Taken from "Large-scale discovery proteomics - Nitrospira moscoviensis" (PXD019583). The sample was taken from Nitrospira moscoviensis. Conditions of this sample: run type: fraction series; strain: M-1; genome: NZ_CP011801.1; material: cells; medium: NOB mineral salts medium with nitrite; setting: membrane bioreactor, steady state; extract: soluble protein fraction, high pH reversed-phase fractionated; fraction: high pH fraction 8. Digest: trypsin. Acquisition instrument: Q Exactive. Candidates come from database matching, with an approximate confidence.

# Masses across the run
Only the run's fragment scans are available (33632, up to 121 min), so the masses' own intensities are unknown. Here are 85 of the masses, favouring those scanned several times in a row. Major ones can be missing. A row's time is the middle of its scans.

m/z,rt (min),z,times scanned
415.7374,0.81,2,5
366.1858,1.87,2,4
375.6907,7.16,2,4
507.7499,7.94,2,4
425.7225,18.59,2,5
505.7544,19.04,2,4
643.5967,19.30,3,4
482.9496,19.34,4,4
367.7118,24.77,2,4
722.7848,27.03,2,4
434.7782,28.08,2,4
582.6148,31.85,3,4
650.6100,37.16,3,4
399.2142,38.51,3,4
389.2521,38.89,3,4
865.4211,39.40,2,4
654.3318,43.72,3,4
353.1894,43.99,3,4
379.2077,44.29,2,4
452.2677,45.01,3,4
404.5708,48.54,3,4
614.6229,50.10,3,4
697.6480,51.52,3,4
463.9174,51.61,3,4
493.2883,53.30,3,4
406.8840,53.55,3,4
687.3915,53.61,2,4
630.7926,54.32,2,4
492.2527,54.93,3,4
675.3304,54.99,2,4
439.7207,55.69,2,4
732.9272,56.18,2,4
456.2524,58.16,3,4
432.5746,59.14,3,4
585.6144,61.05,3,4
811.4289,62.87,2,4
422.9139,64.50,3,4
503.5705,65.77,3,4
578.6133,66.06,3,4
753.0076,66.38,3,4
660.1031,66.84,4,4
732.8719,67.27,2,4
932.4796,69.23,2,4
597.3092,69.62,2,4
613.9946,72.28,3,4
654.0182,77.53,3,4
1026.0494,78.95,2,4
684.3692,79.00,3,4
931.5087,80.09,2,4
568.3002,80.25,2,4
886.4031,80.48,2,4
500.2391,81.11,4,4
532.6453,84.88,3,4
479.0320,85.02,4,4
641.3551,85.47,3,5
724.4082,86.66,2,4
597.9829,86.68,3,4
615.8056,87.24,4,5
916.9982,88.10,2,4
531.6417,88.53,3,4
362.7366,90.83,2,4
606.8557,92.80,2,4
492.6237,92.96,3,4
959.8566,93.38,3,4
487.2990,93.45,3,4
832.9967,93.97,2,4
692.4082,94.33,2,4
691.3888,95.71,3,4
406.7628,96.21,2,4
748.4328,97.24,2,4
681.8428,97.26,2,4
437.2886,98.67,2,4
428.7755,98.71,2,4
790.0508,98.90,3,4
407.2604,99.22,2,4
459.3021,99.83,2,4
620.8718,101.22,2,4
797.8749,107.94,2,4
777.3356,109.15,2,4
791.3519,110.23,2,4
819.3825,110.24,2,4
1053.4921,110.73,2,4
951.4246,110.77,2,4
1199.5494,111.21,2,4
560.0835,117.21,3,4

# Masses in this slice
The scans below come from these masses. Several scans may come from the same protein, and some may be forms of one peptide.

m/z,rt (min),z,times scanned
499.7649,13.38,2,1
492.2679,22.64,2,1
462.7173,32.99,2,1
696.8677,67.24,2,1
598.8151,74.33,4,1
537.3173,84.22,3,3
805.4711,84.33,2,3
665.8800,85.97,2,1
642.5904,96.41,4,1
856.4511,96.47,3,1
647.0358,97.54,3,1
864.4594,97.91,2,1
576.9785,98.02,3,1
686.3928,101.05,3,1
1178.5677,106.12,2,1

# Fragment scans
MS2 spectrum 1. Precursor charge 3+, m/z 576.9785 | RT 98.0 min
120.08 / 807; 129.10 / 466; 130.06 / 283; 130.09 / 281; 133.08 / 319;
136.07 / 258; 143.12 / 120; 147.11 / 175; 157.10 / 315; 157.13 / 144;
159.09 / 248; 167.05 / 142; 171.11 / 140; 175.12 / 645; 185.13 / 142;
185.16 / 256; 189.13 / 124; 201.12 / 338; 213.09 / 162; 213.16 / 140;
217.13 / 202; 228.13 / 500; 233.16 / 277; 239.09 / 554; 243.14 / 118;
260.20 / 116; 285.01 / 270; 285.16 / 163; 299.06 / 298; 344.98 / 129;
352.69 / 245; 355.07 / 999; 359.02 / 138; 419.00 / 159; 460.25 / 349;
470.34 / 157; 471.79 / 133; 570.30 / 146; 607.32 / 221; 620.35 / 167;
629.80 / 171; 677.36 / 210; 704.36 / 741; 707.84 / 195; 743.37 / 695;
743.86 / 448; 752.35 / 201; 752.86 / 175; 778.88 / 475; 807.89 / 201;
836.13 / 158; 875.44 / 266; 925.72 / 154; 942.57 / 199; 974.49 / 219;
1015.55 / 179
Fragment annotation: F immonium (120.08), a2 (129.10), b2 (157.10), W immonium (159.09), y1 (175.12), int AVG (228.13), b3 (285.16), y6^2+ (352.69), y4 (460.25), b5 (570.30), y5 (607.32), y12-H2O^2+ (620.35), y6 (704.36), y8 (875.44), y9 (974.49)
Shortlist: {"VGQWVLAVGNPFGLDR isolated at M+1": "99%"}

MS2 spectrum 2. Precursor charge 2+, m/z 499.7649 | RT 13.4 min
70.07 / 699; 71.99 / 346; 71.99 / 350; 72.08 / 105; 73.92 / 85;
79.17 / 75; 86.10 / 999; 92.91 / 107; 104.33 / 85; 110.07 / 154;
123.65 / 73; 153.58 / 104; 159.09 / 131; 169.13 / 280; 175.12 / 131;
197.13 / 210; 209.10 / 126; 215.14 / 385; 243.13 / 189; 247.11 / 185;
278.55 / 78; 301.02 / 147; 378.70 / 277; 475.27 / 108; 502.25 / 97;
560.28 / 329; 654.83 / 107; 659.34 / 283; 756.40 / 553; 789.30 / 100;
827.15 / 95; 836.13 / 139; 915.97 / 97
Fragment annotation: P immonium (70.07), V immonium (72.08), L/I immonium (86.10), int PV-CO (169.13), y1 (175.12), int PV (197.13), a2 (215.14), b2 (243.13), y6^2+ (378.70), y4 (560.28), y5 (659.34), y6 (756.40)
Shortlist: {"IEPVQQER": "99%"}

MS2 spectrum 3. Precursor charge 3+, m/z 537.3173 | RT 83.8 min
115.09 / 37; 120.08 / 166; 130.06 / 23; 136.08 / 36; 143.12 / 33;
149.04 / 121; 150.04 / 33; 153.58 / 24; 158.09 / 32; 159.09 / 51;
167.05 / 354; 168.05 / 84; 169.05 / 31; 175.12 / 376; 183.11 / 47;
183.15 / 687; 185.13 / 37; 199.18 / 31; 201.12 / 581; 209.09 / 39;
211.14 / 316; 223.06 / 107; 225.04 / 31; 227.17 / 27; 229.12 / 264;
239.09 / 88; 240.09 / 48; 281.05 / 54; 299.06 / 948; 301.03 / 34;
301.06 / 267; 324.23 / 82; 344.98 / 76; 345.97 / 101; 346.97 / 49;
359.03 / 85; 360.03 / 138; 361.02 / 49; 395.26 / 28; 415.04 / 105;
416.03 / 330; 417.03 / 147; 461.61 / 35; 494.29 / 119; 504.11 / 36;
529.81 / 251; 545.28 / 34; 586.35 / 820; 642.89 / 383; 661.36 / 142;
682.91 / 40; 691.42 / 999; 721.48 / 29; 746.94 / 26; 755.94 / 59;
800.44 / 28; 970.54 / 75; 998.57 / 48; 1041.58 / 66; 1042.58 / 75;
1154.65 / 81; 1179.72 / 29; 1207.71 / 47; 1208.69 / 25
Fragment annotation: F immonium (120.08), y1-NH3 (158.09), y1 (175.12), int PI-CO (183.15), int LA (185.13), int IL-CO (199.18), a2 (201.12), int PI (211.14), int IL (227.17), b2 (229.12), int PIL (324.23), int PILA (395.26), y8^2+ (494.29), y9^2+ (529.81), y10^2+ (586.35), y11^2+ (642.89), y5 (661.36), y12-NH3^2+ (682.91), y12^2+ (691.42), y13-H2O^2+ (746.94), y13^2+ (755.94), y6-NH3 (800.44), y8-NH3 (970.54), y9-NH3 (1041.58), y9-NH3 isotope (1042.58), y10-NH3 (1154.65)
Shortlist: {"VEPILAGLRPLFER": "99%"}

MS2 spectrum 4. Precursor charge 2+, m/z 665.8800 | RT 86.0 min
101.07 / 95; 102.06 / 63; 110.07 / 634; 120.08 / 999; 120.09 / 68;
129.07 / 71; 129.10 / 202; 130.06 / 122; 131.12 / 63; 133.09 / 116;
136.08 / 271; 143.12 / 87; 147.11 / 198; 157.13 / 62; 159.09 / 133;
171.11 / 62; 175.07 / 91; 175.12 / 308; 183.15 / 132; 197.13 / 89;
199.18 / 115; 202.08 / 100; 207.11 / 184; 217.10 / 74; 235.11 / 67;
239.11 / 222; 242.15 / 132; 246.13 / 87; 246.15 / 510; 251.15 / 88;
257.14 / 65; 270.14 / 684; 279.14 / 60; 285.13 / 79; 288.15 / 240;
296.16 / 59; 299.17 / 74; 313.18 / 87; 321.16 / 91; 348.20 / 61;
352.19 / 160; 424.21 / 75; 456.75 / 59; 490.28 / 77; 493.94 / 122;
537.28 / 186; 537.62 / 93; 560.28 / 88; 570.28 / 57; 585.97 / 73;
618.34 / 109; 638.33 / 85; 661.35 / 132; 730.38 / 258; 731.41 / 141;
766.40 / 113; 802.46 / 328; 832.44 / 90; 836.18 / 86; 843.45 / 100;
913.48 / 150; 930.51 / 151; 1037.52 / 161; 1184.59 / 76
Fragment annotation: Q immonium (101.07), E immonium (102.06), y1-H2O (129.10), y1 (147.11), b2 (175.07), b3-H2O (270.14), b3 (288.15), int LQA (313.18), y4 (490.28), y5 (618.34), y7 (802.46), y8-NH3 (913.48), y8 (930.51)
Shortlist: {"SSLLQALQETIK": "99%"}

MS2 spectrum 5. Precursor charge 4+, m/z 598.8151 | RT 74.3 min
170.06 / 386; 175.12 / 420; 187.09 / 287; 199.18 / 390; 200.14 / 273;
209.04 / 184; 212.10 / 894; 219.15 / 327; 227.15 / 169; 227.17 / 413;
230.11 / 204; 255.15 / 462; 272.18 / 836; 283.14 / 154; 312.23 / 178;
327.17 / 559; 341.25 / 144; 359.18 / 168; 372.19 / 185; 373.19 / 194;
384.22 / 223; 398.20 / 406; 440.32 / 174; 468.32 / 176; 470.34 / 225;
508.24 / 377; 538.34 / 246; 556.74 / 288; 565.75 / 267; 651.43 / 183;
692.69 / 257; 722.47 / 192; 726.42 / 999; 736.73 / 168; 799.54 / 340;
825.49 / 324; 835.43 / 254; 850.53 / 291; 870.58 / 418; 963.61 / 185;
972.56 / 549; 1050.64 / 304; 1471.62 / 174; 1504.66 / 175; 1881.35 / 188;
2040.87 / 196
Fragment annotation: y1 (175.12), a2 (272.18), y4 (538.34), y5 (651.43), y6 (722.47), y7 (850.53), y8 (963.61), y9 (1050.64)
Shortlist: {"WIFADRAEESHSLQALHILR": "90%"}

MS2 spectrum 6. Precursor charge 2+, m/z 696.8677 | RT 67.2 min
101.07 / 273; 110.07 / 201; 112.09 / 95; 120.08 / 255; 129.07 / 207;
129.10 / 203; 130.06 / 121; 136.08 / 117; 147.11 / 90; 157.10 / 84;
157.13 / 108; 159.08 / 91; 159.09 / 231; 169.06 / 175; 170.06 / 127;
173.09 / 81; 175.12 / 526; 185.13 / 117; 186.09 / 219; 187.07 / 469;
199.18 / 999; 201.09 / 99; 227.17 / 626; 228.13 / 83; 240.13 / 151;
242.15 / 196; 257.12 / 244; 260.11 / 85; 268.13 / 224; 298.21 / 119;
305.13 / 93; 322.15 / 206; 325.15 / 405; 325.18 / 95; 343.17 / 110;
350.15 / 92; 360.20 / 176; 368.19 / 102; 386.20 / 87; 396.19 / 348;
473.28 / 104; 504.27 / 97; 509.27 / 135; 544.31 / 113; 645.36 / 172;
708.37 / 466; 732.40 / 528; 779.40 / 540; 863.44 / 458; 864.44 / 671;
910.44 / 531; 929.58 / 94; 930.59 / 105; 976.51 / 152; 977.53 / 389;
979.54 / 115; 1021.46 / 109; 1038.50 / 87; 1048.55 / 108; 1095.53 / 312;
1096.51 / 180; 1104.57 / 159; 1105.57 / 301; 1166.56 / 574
Fragment annotation: Q immonium (101.07), R-NH3 immonium (112.09), F immonium (120.08), y1 (175.12), a2 (199.18), b2 (227.17), int LAG (242.15), int AGQ (257.12), int MAG (260.11), b3 (298.21), y4 (504.27), y6 (708.37), y7 (779.40), y8 (910.44), y9-NH3 (1021.46), y9 (1038.50), y10 (1095.53), y11 (1166.56)
Shortlist: {"LLAGQMAGFSIER": "99%"}
Probably mixed in: EGVGALMSTAIAGGR, 2+, precursor 695.36. Ions: b2 (187.07), y4 (360.20), y5 (473.28), y7 (645.36), y8 (732.40), y9 (863.44)

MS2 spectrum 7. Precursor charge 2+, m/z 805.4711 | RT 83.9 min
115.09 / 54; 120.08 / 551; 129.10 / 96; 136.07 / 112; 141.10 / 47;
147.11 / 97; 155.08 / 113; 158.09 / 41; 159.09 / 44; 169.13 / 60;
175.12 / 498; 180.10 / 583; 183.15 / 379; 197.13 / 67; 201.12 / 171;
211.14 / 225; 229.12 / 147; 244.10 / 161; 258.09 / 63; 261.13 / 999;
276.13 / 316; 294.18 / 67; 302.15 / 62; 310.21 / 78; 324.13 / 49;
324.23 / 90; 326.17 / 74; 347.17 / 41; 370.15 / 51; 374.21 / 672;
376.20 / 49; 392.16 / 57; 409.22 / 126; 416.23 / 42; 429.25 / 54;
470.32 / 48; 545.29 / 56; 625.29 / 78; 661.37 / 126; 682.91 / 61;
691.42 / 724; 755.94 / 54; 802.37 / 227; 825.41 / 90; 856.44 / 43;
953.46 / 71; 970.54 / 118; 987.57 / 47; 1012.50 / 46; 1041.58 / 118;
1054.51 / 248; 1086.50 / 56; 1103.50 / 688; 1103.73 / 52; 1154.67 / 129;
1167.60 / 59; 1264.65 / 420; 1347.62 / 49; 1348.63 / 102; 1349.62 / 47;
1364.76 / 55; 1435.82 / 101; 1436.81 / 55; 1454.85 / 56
Same neutral mass as scan 3, at another charge and at about the same time. Shared peaks include scan 3's b2, y1, y5, y12^2+ and y13^2+.
Fragment annotation: F immonium (120.08), y1-NH3 (158.09), y1 (175.12), a2 (201.12), b2 (229.12), int PIL (324.23), b3 (326.17), y5 (661.37), y12-NH3^2+ (682.91), y12^2+ (691.42), y13^2+ (755.94), y8-NH3 (970.54), y8 (987.57), y9-NH3 (1041.58), y10-NH3 (1154.67), b13 (1435.82)
Shortlist: {"VEPILAGLRPLFER": "90%"}
Probably mixed in: AGFAPLTQSITDSFR, 2+, precursor 805.91. Ions: b3 (276.13), b4 (347.17), y3 (409.22), y5 (625.29), y7 (825.41), y8 (953.46), y9 (1054.51), y10 (1167.60), y11 (1264.65)

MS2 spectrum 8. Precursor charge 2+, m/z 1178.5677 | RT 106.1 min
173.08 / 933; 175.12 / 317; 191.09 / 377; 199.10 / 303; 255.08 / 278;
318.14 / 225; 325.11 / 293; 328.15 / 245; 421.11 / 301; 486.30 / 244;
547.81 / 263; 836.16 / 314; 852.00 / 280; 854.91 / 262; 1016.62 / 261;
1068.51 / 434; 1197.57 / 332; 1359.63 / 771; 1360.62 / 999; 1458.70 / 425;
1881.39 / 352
Fragment annotation: no assignments
Shortlist: none found

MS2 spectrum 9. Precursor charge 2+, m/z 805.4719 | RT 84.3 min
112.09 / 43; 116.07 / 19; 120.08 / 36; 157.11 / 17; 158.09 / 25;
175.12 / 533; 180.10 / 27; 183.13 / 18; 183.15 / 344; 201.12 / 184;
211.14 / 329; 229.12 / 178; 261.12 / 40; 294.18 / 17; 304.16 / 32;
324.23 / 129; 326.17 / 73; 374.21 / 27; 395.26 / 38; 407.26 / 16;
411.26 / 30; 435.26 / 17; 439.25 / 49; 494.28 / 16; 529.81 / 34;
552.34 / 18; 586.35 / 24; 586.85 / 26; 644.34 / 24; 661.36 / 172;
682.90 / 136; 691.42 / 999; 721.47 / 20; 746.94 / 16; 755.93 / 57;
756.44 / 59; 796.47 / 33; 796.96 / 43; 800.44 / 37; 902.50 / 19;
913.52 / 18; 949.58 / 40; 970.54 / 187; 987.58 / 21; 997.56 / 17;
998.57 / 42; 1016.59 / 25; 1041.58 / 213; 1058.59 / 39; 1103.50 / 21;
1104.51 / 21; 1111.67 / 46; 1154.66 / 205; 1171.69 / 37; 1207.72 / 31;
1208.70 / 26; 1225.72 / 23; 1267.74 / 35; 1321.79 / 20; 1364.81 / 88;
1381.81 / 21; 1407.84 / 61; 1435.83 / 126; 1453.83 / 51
The same neutral mass as scan 3, at another charge. Shared peaks include scan 3's b2, y1, y5, y8^2+, y9^2+, y10^2+, y12^2+ and y13^2+.
Fragment annotation: R-NH3 immonium (112.09), F immonium (120.08), y1-H2O (157.11), y1-NH3 (158.09), y1 (175.12), int PI-CO (183.15), a2 (201.12), int PI (211.14), b2 (229.12), y2 (304.16), int PIL (324.23), b3 (326.17), int PILA (395.26), a4 (411.26), b4 (439.25), y8^2+ (494.28), y9^2+ (529.81), b5 (552.34), y10^2+ (586.35), y10^2+ isotope (586.85), y5-NH3 (644.34), y5 (661.36), y12-NH3^2+ (682.90), y12^2+ (691.42), y13-H2O^2+ (746.94), y13^2+ (755.93), y13^2+ isotope (756.44), parent-H2O^2+ (796.47), parent-NH3^2+ (796.96), y6-NH3 (800.44), y7-NH3 (913.52), b9 (949.58), y8-NH3 (970.54), y8 (987.58), y9-NH3 (1041.58), y9 (1058.59), y10-NH3 (1154.66), y10 (1171.69), y11-NH3 (1267.74), y12-NH3 (1364.81), a13 (1407.84), b13 (1435.83)
Shortlist: {"VEPILAGLRPLFER": "99%"}

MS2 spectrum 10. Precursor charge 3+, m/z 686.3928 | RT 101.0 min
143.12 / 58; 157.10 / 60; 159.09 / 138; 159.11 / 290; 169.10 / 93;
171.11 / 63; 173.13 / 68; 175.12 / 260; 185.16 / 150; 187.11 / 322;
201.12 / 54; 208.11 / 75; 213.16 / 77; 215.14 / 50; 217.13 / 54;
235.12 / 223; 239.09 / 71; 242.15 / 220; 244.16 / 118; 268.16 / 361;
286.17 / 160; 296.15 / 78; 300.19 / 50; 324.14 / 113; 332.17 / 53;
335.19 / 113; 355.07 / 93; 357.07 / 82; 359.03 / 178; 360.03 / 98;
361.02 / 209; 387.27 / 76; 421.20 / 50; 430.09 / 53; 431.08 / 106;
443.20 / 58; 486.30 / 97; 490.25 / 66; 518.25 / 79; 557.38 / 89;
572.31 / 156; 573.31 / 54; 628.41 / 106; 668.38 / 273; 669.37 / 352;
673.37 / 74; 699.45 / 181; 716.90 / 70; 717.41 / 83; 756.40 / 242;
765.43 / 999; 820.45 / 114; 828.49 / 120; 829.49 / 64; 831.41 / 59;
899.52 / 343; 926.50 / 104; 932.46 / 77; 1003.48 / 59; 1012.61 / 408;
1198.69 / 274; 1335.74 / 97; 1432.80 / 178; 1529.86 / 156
Fragment annotation: int AV-CO (143.12), W immonium (159.09), a2 (159.11), b2-H2O (169.10), int AV (171.11), y1 (175.12), int VL-CO (185.16), b2 (187.11), int VL (213.16), int PH (235.12), int LQ (242.15), b3-H2O (268.16), b3 (286.17), int HW-CO (296.15), int SVL (300.19), int HW (324.14), int PPH (332.17), y3 (387.27), int PHW (421.20), int PPHW (518.25), y5 (557.38), y6 (628.41), y12^2+ (668.38), y7 (699.45), y13^2+ (716.90), y13^2+ isotope (717.41), y14^2+ (765.43), y15-H2O^2+ (820.45), y8 (828.49), y9 (899.52), y10 (1012.61), y11 (1198.69), y12 (1335.74), y13 (1432.80), y14 (1529.86)
Shortlist: {"VSVLQPPHWLAEAAAVIVR isolated at M+1": "99%"}

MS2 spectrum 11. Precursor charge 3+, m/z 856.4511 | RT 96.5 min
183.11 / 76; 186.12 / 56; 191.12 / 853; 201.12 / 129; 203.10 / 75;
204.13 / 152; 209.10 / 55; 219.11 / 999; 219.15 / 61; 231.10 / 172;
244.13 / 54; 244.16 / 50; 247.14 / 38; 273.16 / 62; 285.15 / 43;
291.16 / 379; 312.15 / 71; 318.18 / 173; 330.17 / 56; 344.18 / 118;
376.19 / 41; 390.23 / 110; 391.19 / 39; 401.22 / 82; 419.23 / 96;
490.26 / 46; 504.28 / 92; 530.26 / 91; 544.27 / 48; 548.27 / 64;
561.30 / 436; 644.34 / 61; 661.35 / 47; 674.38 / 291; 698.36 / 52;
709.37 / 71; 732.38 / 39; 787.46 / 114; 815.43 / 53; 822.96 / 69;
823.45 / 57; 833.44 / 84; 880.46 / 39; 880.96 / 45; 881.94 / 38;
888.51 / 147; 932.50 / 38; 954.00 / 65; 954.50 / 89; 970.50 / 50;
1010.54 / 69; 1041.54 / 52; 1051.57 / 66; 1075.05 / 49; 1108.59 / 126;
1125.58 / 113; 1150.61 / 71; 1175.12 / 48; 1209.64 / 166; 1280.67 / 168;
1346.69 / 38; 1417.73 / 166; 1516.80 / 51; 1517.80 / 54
Fragment annotation: int VT-H2O (183.11), y2-H2O (186.12), a2 (191.12), int VT (201.12), int TE-CO (203.10), y2 (204.13), int HA (209.10), b2 (219.11), int FV-CO (219.15), int TE (231.10), y5-NH3^2+ (244.13), int FV (247.14), y3-H2O (273.16), int IGN (285.15), y3 (291.16), int VTE-H2O (312.15), b3 (318.18), int VTE (330.17), int TEL (344.18), int LFD (376.19), y4 (390.23), int FDK (391.19), b4-H2O (401.22), b4 (419.23), int FDKV (490.26), y5 (504.28), b5-H2O (530.26), y6-NH3 (544.27), b5 (548.27), y6 (561.30), b11^2+ (644.34), b6 (661.35), y7 (674.38), y14^2+ (709.37), y8 (787.46), y16^2+ (822.96), y17^2+ (880.46), y17^2+ isotope (880.96), b16-H2O^2+ (881.94), y9 (888.51), y18^2+ (954.00), y18^2+ isotope (954.50), y19^2+ (1010.54), y10 (1051.57), y20^2+ (1075.05), y11 (1108.59), y21^2+ (1125.58), b10 (1150.61), y22^2+ (1175.12), y12 (1209.64), y13 (1280.67), y14 (1417.73), y15 (1516.80), y15 isotope (1517.80)
Shortlist: {"AFVTELFDKVHATGYTIIGNVSGK": "99%"}

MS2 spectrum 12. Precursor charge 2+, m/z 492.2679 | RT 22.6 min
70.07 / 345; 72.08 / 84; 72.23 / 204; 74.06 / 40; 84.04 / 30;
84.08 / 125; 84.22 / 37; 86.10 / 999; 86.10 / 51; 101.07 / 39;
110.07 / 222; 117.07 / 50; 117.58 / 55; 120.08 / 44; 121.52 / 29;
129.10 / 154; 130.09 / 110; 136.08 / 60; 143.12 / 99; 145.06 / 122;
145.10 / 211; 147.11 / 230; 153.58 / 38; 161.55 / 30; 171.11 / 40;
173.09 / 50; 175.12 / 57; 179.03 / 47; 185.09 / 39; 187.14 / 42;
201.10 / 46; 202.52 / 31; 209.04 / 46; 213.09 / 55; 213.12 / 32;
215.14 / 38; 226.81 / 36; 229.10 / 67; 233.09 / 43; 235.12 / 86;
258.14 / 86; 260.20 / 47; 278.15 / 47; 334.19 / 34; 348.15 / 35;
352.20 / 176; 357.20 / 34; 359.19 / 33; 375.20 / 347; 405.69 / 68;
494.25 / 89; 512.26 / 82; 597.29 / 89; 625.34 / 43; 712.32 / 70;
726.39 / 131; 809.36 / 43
Fragment annotation: P immonium (70.07), T immonium (74.06), K-NH3 immonium (84.08), L/I immonium (86.10), H immonium (110.07), a2 (117.07), y1-H2O (129.10), y1-NH3 (130.09), int GL-CO (143.12), b2 (145.06), y1 (147.11), int GL (171.11), int LT-CO (187.14), int PM-CO (201.10), int LT (215.14), int PM (229.10), int HP (235.12), b3 (258.14), y2 (278.15), int TLH-H2O (334.19), int TLH (352.20), y3-H2O (357.20), b4 (359.19), y3 (375.20), y4-H2O (494.25), y4 (512.26), y5 (625.34), y6 (726.39)
Shortlist: {"SGLTLHPMK": "99%"}

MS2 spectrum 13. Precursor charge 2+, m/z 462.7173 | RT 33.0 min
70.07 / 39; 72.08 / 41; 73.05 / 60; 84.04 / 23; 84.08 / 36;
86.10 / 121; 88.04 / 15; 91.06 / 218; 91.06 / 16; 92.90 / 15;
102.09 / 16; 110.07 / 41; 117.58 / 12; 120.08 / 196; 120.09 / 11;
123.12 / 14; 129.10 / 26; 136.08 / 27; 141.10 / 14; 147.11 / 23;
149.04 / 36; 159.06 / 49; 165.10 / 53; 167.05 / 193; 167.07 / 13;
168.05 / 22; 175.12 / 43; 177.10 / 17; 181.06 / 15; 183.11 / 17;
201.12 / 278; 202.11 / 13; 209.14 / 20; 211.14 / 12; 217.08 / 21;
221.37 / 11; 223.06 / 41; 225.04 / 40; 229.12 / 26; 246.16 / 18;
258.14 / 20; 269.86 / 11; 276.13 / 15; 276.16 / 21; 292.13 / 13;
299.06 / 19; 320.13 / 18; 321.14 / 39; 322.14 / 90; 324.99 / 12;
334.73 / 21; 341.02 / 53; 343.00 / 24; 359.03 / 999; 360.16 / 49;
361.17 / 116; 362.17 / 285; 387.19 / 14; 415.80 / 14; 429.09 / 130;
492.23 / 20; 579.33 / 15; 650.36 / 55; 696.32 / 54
Fragment annotation: E-H2O immonium (84.04), K-NH3 immonium (84.08), L/I immonium (86.10), a1 (88.04), F immonium (120.08), y1-H2O (129.10), y1 (147.11), a2 (201.12), b2 (229.12), a3 (258.14), y2 (276.16), y3-H2O (387.19), y4 (492.23), y6 (696.32)
Shortlist: {"DLGFSEEK": "98%"}

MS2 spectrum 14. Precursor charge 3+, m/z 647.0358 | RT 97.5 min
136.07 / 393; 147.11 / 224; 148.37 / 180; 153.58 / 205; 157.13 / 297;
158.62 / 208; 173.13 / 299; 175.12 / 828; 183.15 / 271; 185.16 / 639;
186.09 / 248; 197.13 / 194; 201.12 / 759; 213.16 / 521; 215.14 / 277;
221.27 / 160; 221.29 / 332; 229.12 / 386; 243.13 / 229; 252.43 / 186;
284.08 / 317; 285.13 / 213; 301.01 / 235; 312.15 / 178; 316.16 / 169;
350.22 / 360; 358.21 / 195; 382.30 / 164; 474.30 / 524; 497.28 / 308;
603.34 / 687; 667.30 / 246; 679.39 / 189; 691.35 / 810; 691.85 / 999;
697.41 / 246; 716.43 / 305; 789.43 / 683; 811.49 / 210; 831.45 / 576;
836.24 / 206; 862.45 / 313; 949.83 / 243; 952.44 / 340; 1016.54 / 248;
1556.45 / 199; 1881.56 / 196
Fragment annotation: y1 (175.12), a2 (185.16), b2 (213.16), b3 (350.22), y3-NH3 (358.21), y4 (474.30), b4 (497.28), y5 (603.34), b6-H2O (679.39), b6 (697.41), y6 (716.43), y7 (831.45), y9 (1016.54)
Shortlist: {"LVHFLSLLGQDIEVTVR": "99%"}

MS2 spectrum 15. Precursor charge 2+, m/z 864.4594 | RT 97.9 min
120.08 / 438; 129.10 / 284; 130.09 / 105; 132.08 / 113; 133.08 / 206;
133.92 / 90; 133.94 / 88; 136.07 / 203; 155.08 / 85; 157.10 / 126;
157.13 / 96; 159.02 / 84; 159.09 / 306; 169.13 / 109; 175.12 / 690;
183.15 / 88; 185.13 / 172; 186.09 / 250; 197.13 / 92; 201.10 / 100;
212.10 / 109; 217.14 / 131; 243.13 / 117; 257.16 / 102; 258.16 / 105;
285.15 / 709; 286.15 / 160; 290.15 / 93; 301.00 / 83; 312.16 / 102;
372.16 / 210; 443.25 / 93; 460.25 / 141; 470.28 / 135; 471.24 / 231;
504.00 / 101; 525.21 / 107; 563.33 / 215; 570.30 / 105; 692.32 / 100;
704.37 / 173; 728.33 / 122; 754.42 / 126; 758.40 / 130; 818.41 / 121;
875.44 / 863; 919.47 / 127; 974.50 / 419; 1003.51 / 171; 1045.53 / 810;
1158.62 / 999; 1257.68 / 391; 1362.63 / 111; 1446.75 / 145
Fragment annotation: F immonium (120.08), a2 (129.10), b2 (157.10), int LA-CO (157.13), W immonium (159.09), y1 (175.12), int LA (185.13), int GQ (186.09), int NP (212.10), a3 (257.16), int WV-CO (258.16), b3 (285.15), int WV (286.15), y2 (290.15), int GQW (372.16), y4 (460.25), int WVLA (470.28), b4 (471.24), b5 (570.30), y6 (704.37), b7 (754.42), y7 (818.41), y8 (875.44), y9 (974.50), y10 (1045.53), y11 (1158.62), y12 (1257.68)
Shortlist: {"VGQWVLAVGNPFGLDR": "99%"}

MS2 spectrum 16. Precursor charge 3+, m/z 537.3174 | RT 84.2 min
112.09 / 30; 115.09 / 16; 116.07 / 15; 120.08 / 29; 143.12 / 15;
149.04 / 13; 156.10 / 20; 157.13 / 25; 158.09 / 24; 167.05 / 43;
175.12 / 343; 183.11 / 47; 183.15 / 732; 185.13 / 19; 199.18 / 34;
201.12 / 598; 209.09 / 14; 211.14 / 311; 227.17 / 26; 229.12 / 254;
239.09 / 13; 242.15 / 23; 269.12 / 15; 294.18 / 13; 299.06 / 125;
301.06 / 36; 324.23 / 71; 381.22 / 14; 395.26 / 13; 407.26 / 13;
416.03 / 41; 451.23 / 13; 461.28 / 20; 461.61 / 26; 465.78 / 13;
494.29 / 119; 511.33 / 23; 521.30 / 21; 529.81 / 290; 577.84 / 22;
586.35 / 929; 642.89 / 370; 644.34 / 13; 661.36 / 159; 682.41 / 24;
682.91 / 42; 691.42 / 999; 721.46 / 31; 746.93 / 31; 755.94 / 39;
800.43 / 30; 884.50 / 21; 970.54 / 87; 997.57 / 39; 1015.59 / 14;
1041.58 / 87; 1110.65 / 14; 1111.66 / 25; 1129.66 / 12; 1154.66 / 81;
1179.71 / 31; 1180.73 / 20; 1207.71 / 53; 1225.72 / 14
The same precursor as scan 3 and at about the same time. Recurring here: that scan's y1, y5, y8^2+, y9^2+, y10^2+, y11^2+, y12^2+ and y13^2+.
Fragment annotation: R-NH3 immonium (112.09), F immonium (120.08), int LA-CO (157.13), y1-NH3 (158.09), y1 (175.12), int PI-CO (183.15), int LA (185.13), int IL-CO (199.18), a2 (201.12), int PI (211.14), int IL (227.17), b2 (229.12), int LAG (242.15), int PIL (324.23), int PILA (395.26), y3 (451.23), y12^3+ (461.28), y12^3+ isotope (461.61), y7^2+ (465.78), y8^2+ (494.29), y9-NH3^2+ (521.30), y9^2+ (529.81), y10-NH3^2+ (577.84), y10^2+ (586.35), y11^2+ (642.89), y5-NH3 (644.34), y5 (661.36), y12-H2O^2+ (682.41), y12-NH3^2+ (682.91), y12^2+ (691.42), y13-H2O^2+ (746.93), y13^2+ (755.94), y6-NH3 (800.43), y8-NH3 (970.54), y9-NH3 (1041.58), y10-NH3 (1154.66)
Shortlist: {"VEPILAGLRPLFER": "99%"}

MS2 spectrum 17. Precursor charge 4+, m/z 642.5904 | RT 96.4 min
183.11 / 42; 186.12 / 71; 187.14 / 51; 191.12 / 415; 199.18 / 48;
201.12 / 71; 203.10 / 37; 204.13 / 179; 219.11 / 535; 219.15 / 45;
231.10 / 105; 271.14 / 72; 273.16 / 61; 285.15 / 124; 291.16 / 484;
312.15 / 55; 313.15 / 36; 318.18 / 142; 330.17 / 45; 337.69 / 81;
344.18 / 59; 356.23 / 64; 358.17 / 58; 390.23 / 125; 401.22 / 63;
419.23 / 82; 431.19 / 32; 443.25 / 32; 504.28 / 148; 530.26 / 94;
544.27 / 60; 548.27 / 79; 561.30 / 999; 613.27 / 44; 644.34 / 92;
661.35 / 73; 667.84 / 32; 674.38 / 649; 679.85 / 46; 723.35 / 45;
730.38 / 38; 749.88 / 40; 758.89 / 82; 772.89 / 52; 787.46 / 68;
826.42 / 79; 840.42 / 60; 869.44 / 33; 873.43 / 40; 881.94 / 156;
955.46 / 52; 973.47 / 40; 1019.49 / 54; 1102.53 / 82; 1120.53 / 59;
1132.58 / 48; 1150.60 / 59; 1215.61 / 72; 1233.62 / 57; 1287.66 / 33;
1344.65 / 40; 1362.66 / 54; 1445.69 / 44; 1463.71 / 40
Same neutral mass as scan 11, at another charge and at about the same time. The peaks in common include scan 11's b11^2+, y2, y3, y4, y5, y6, y7 and y8.
Fragment annotation: int VT-H2O (183.11), y2-H2O (186.12), a2 (191.12), int VT (201.12), int TE-CO (203.10), y2 (204.13), b2 (219.11), int TE (231.10), int GNV (271.14), y3-H2O (273.16), int IGN (285.15), y3 (291.16), int VTE-H2O (312.15), b3 (318.18), int VTE (330.17), y7^2+ (337.69), int TEL (344.18), int GNVS (358.17), y4 (390.23), b4-H2O (401.22), b4 (419.23), y5 (504.28), b5-H2O (530.26), y6-NH3 (544.27), b5 (548.27), y6 (561.30), b11^2+ (644.34), b6 (661.35), y7 (674.38), b12^2+ (679.85), b13^2+ (730.38), b14-H2O^2+ (749.88), b14^2+ (758.89), y8 (787.46), b15^2+ (840.42), b16-H2O^2+ (881.94), b10 (1150.60), b11 (1287.66)
Shortlist: {"AFVTELFDKVHATGYTIIGNVSGK": "99%"}

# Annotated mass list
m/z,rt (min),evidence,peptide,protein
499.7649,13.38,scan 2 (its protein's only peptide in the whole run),IEPVQQER,PilZ domain-containing protein (A0A0K2GI58) (rests on one peptide)
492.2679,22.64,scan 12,SGLTLHPMK,glnB
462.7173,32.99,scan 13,DLGFSEEK,HigA2-like helix-turn-helix domain-containing protein (A0A0K2GIG5)
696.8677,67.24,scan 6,LLAGQMAGFSIER,HigA2-like helix-turn-helix domain-containing protein (A0A0K2GIG5)
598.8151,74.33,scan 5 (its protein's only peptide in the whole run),WIFADRAEESHSLQALHILR,PIN domain-containing protein (A0A0K2G939) (rests on one peptide)
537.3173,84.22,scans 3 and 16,VEPILAGLRPLFER,glnB
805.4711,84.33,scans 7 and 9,VEPILAGLRPLFER,glnB
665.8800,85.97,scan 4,SSLLQALQETIK,HigA2-like helix-turn-helix domain-containing protein (A0A0K2GIG5)
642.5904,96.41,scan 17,AFVTELFDKVHATGYTIIGNVSGK,glnB
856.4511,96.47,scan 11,AFVTELFDKVHATGYTIIGNVSGK,glnB
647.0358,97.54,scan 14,LVHFLSLLGQDIEVTVR,HigA2-like helix-turn-helix domain-containing protein (A0A0K2GIG5)
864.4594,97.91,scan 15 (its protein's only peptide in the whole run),VGQWVLAVGNPFGLDR,Putative periplasmic serine endoprotease DegP-like (A0A0K2GC01) (rests on one peptide)
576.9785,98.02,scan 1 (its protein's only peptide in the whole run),VGQWVLAVGNPFGLDR isolated at M+1,Putative periplasmic serine endoprotease DegP-like (A0A0K2GC01) (rests on one peptide)
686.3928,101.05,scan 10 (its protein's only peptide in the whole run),VSVLQPPHWLAEAAAVIVR isolated at M+1,PIN domain-containing protein (A0A0K2G939) (rests on one peptide)
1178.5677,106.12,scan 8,unknown,-

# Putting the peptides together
- Scans 3, 7, 9, 11, 12, 16 and 17: 3 peptides of Nitrogen regulatory protein P-II (glnB, A0A0K2GJU3). These scans cover residues 2-10, 22-45 and 75-88 of its 113 residues.
- Scans 4, 6, 13 and 14: 4 peptides of HigA2-like helix-turn-helix domain-containing protein (NITMOv2_4364, A0A0K2GIG5). These scans cover residues 16-23, 31-42 and 65-94 of its 117 residues.
- Scans 5 and 10: 2 peptides of PIN domain-containing protein (NITMOv2_1050, A0A0K2G939). These scans cover residues 14-33 and 40-58 of its 145 residues.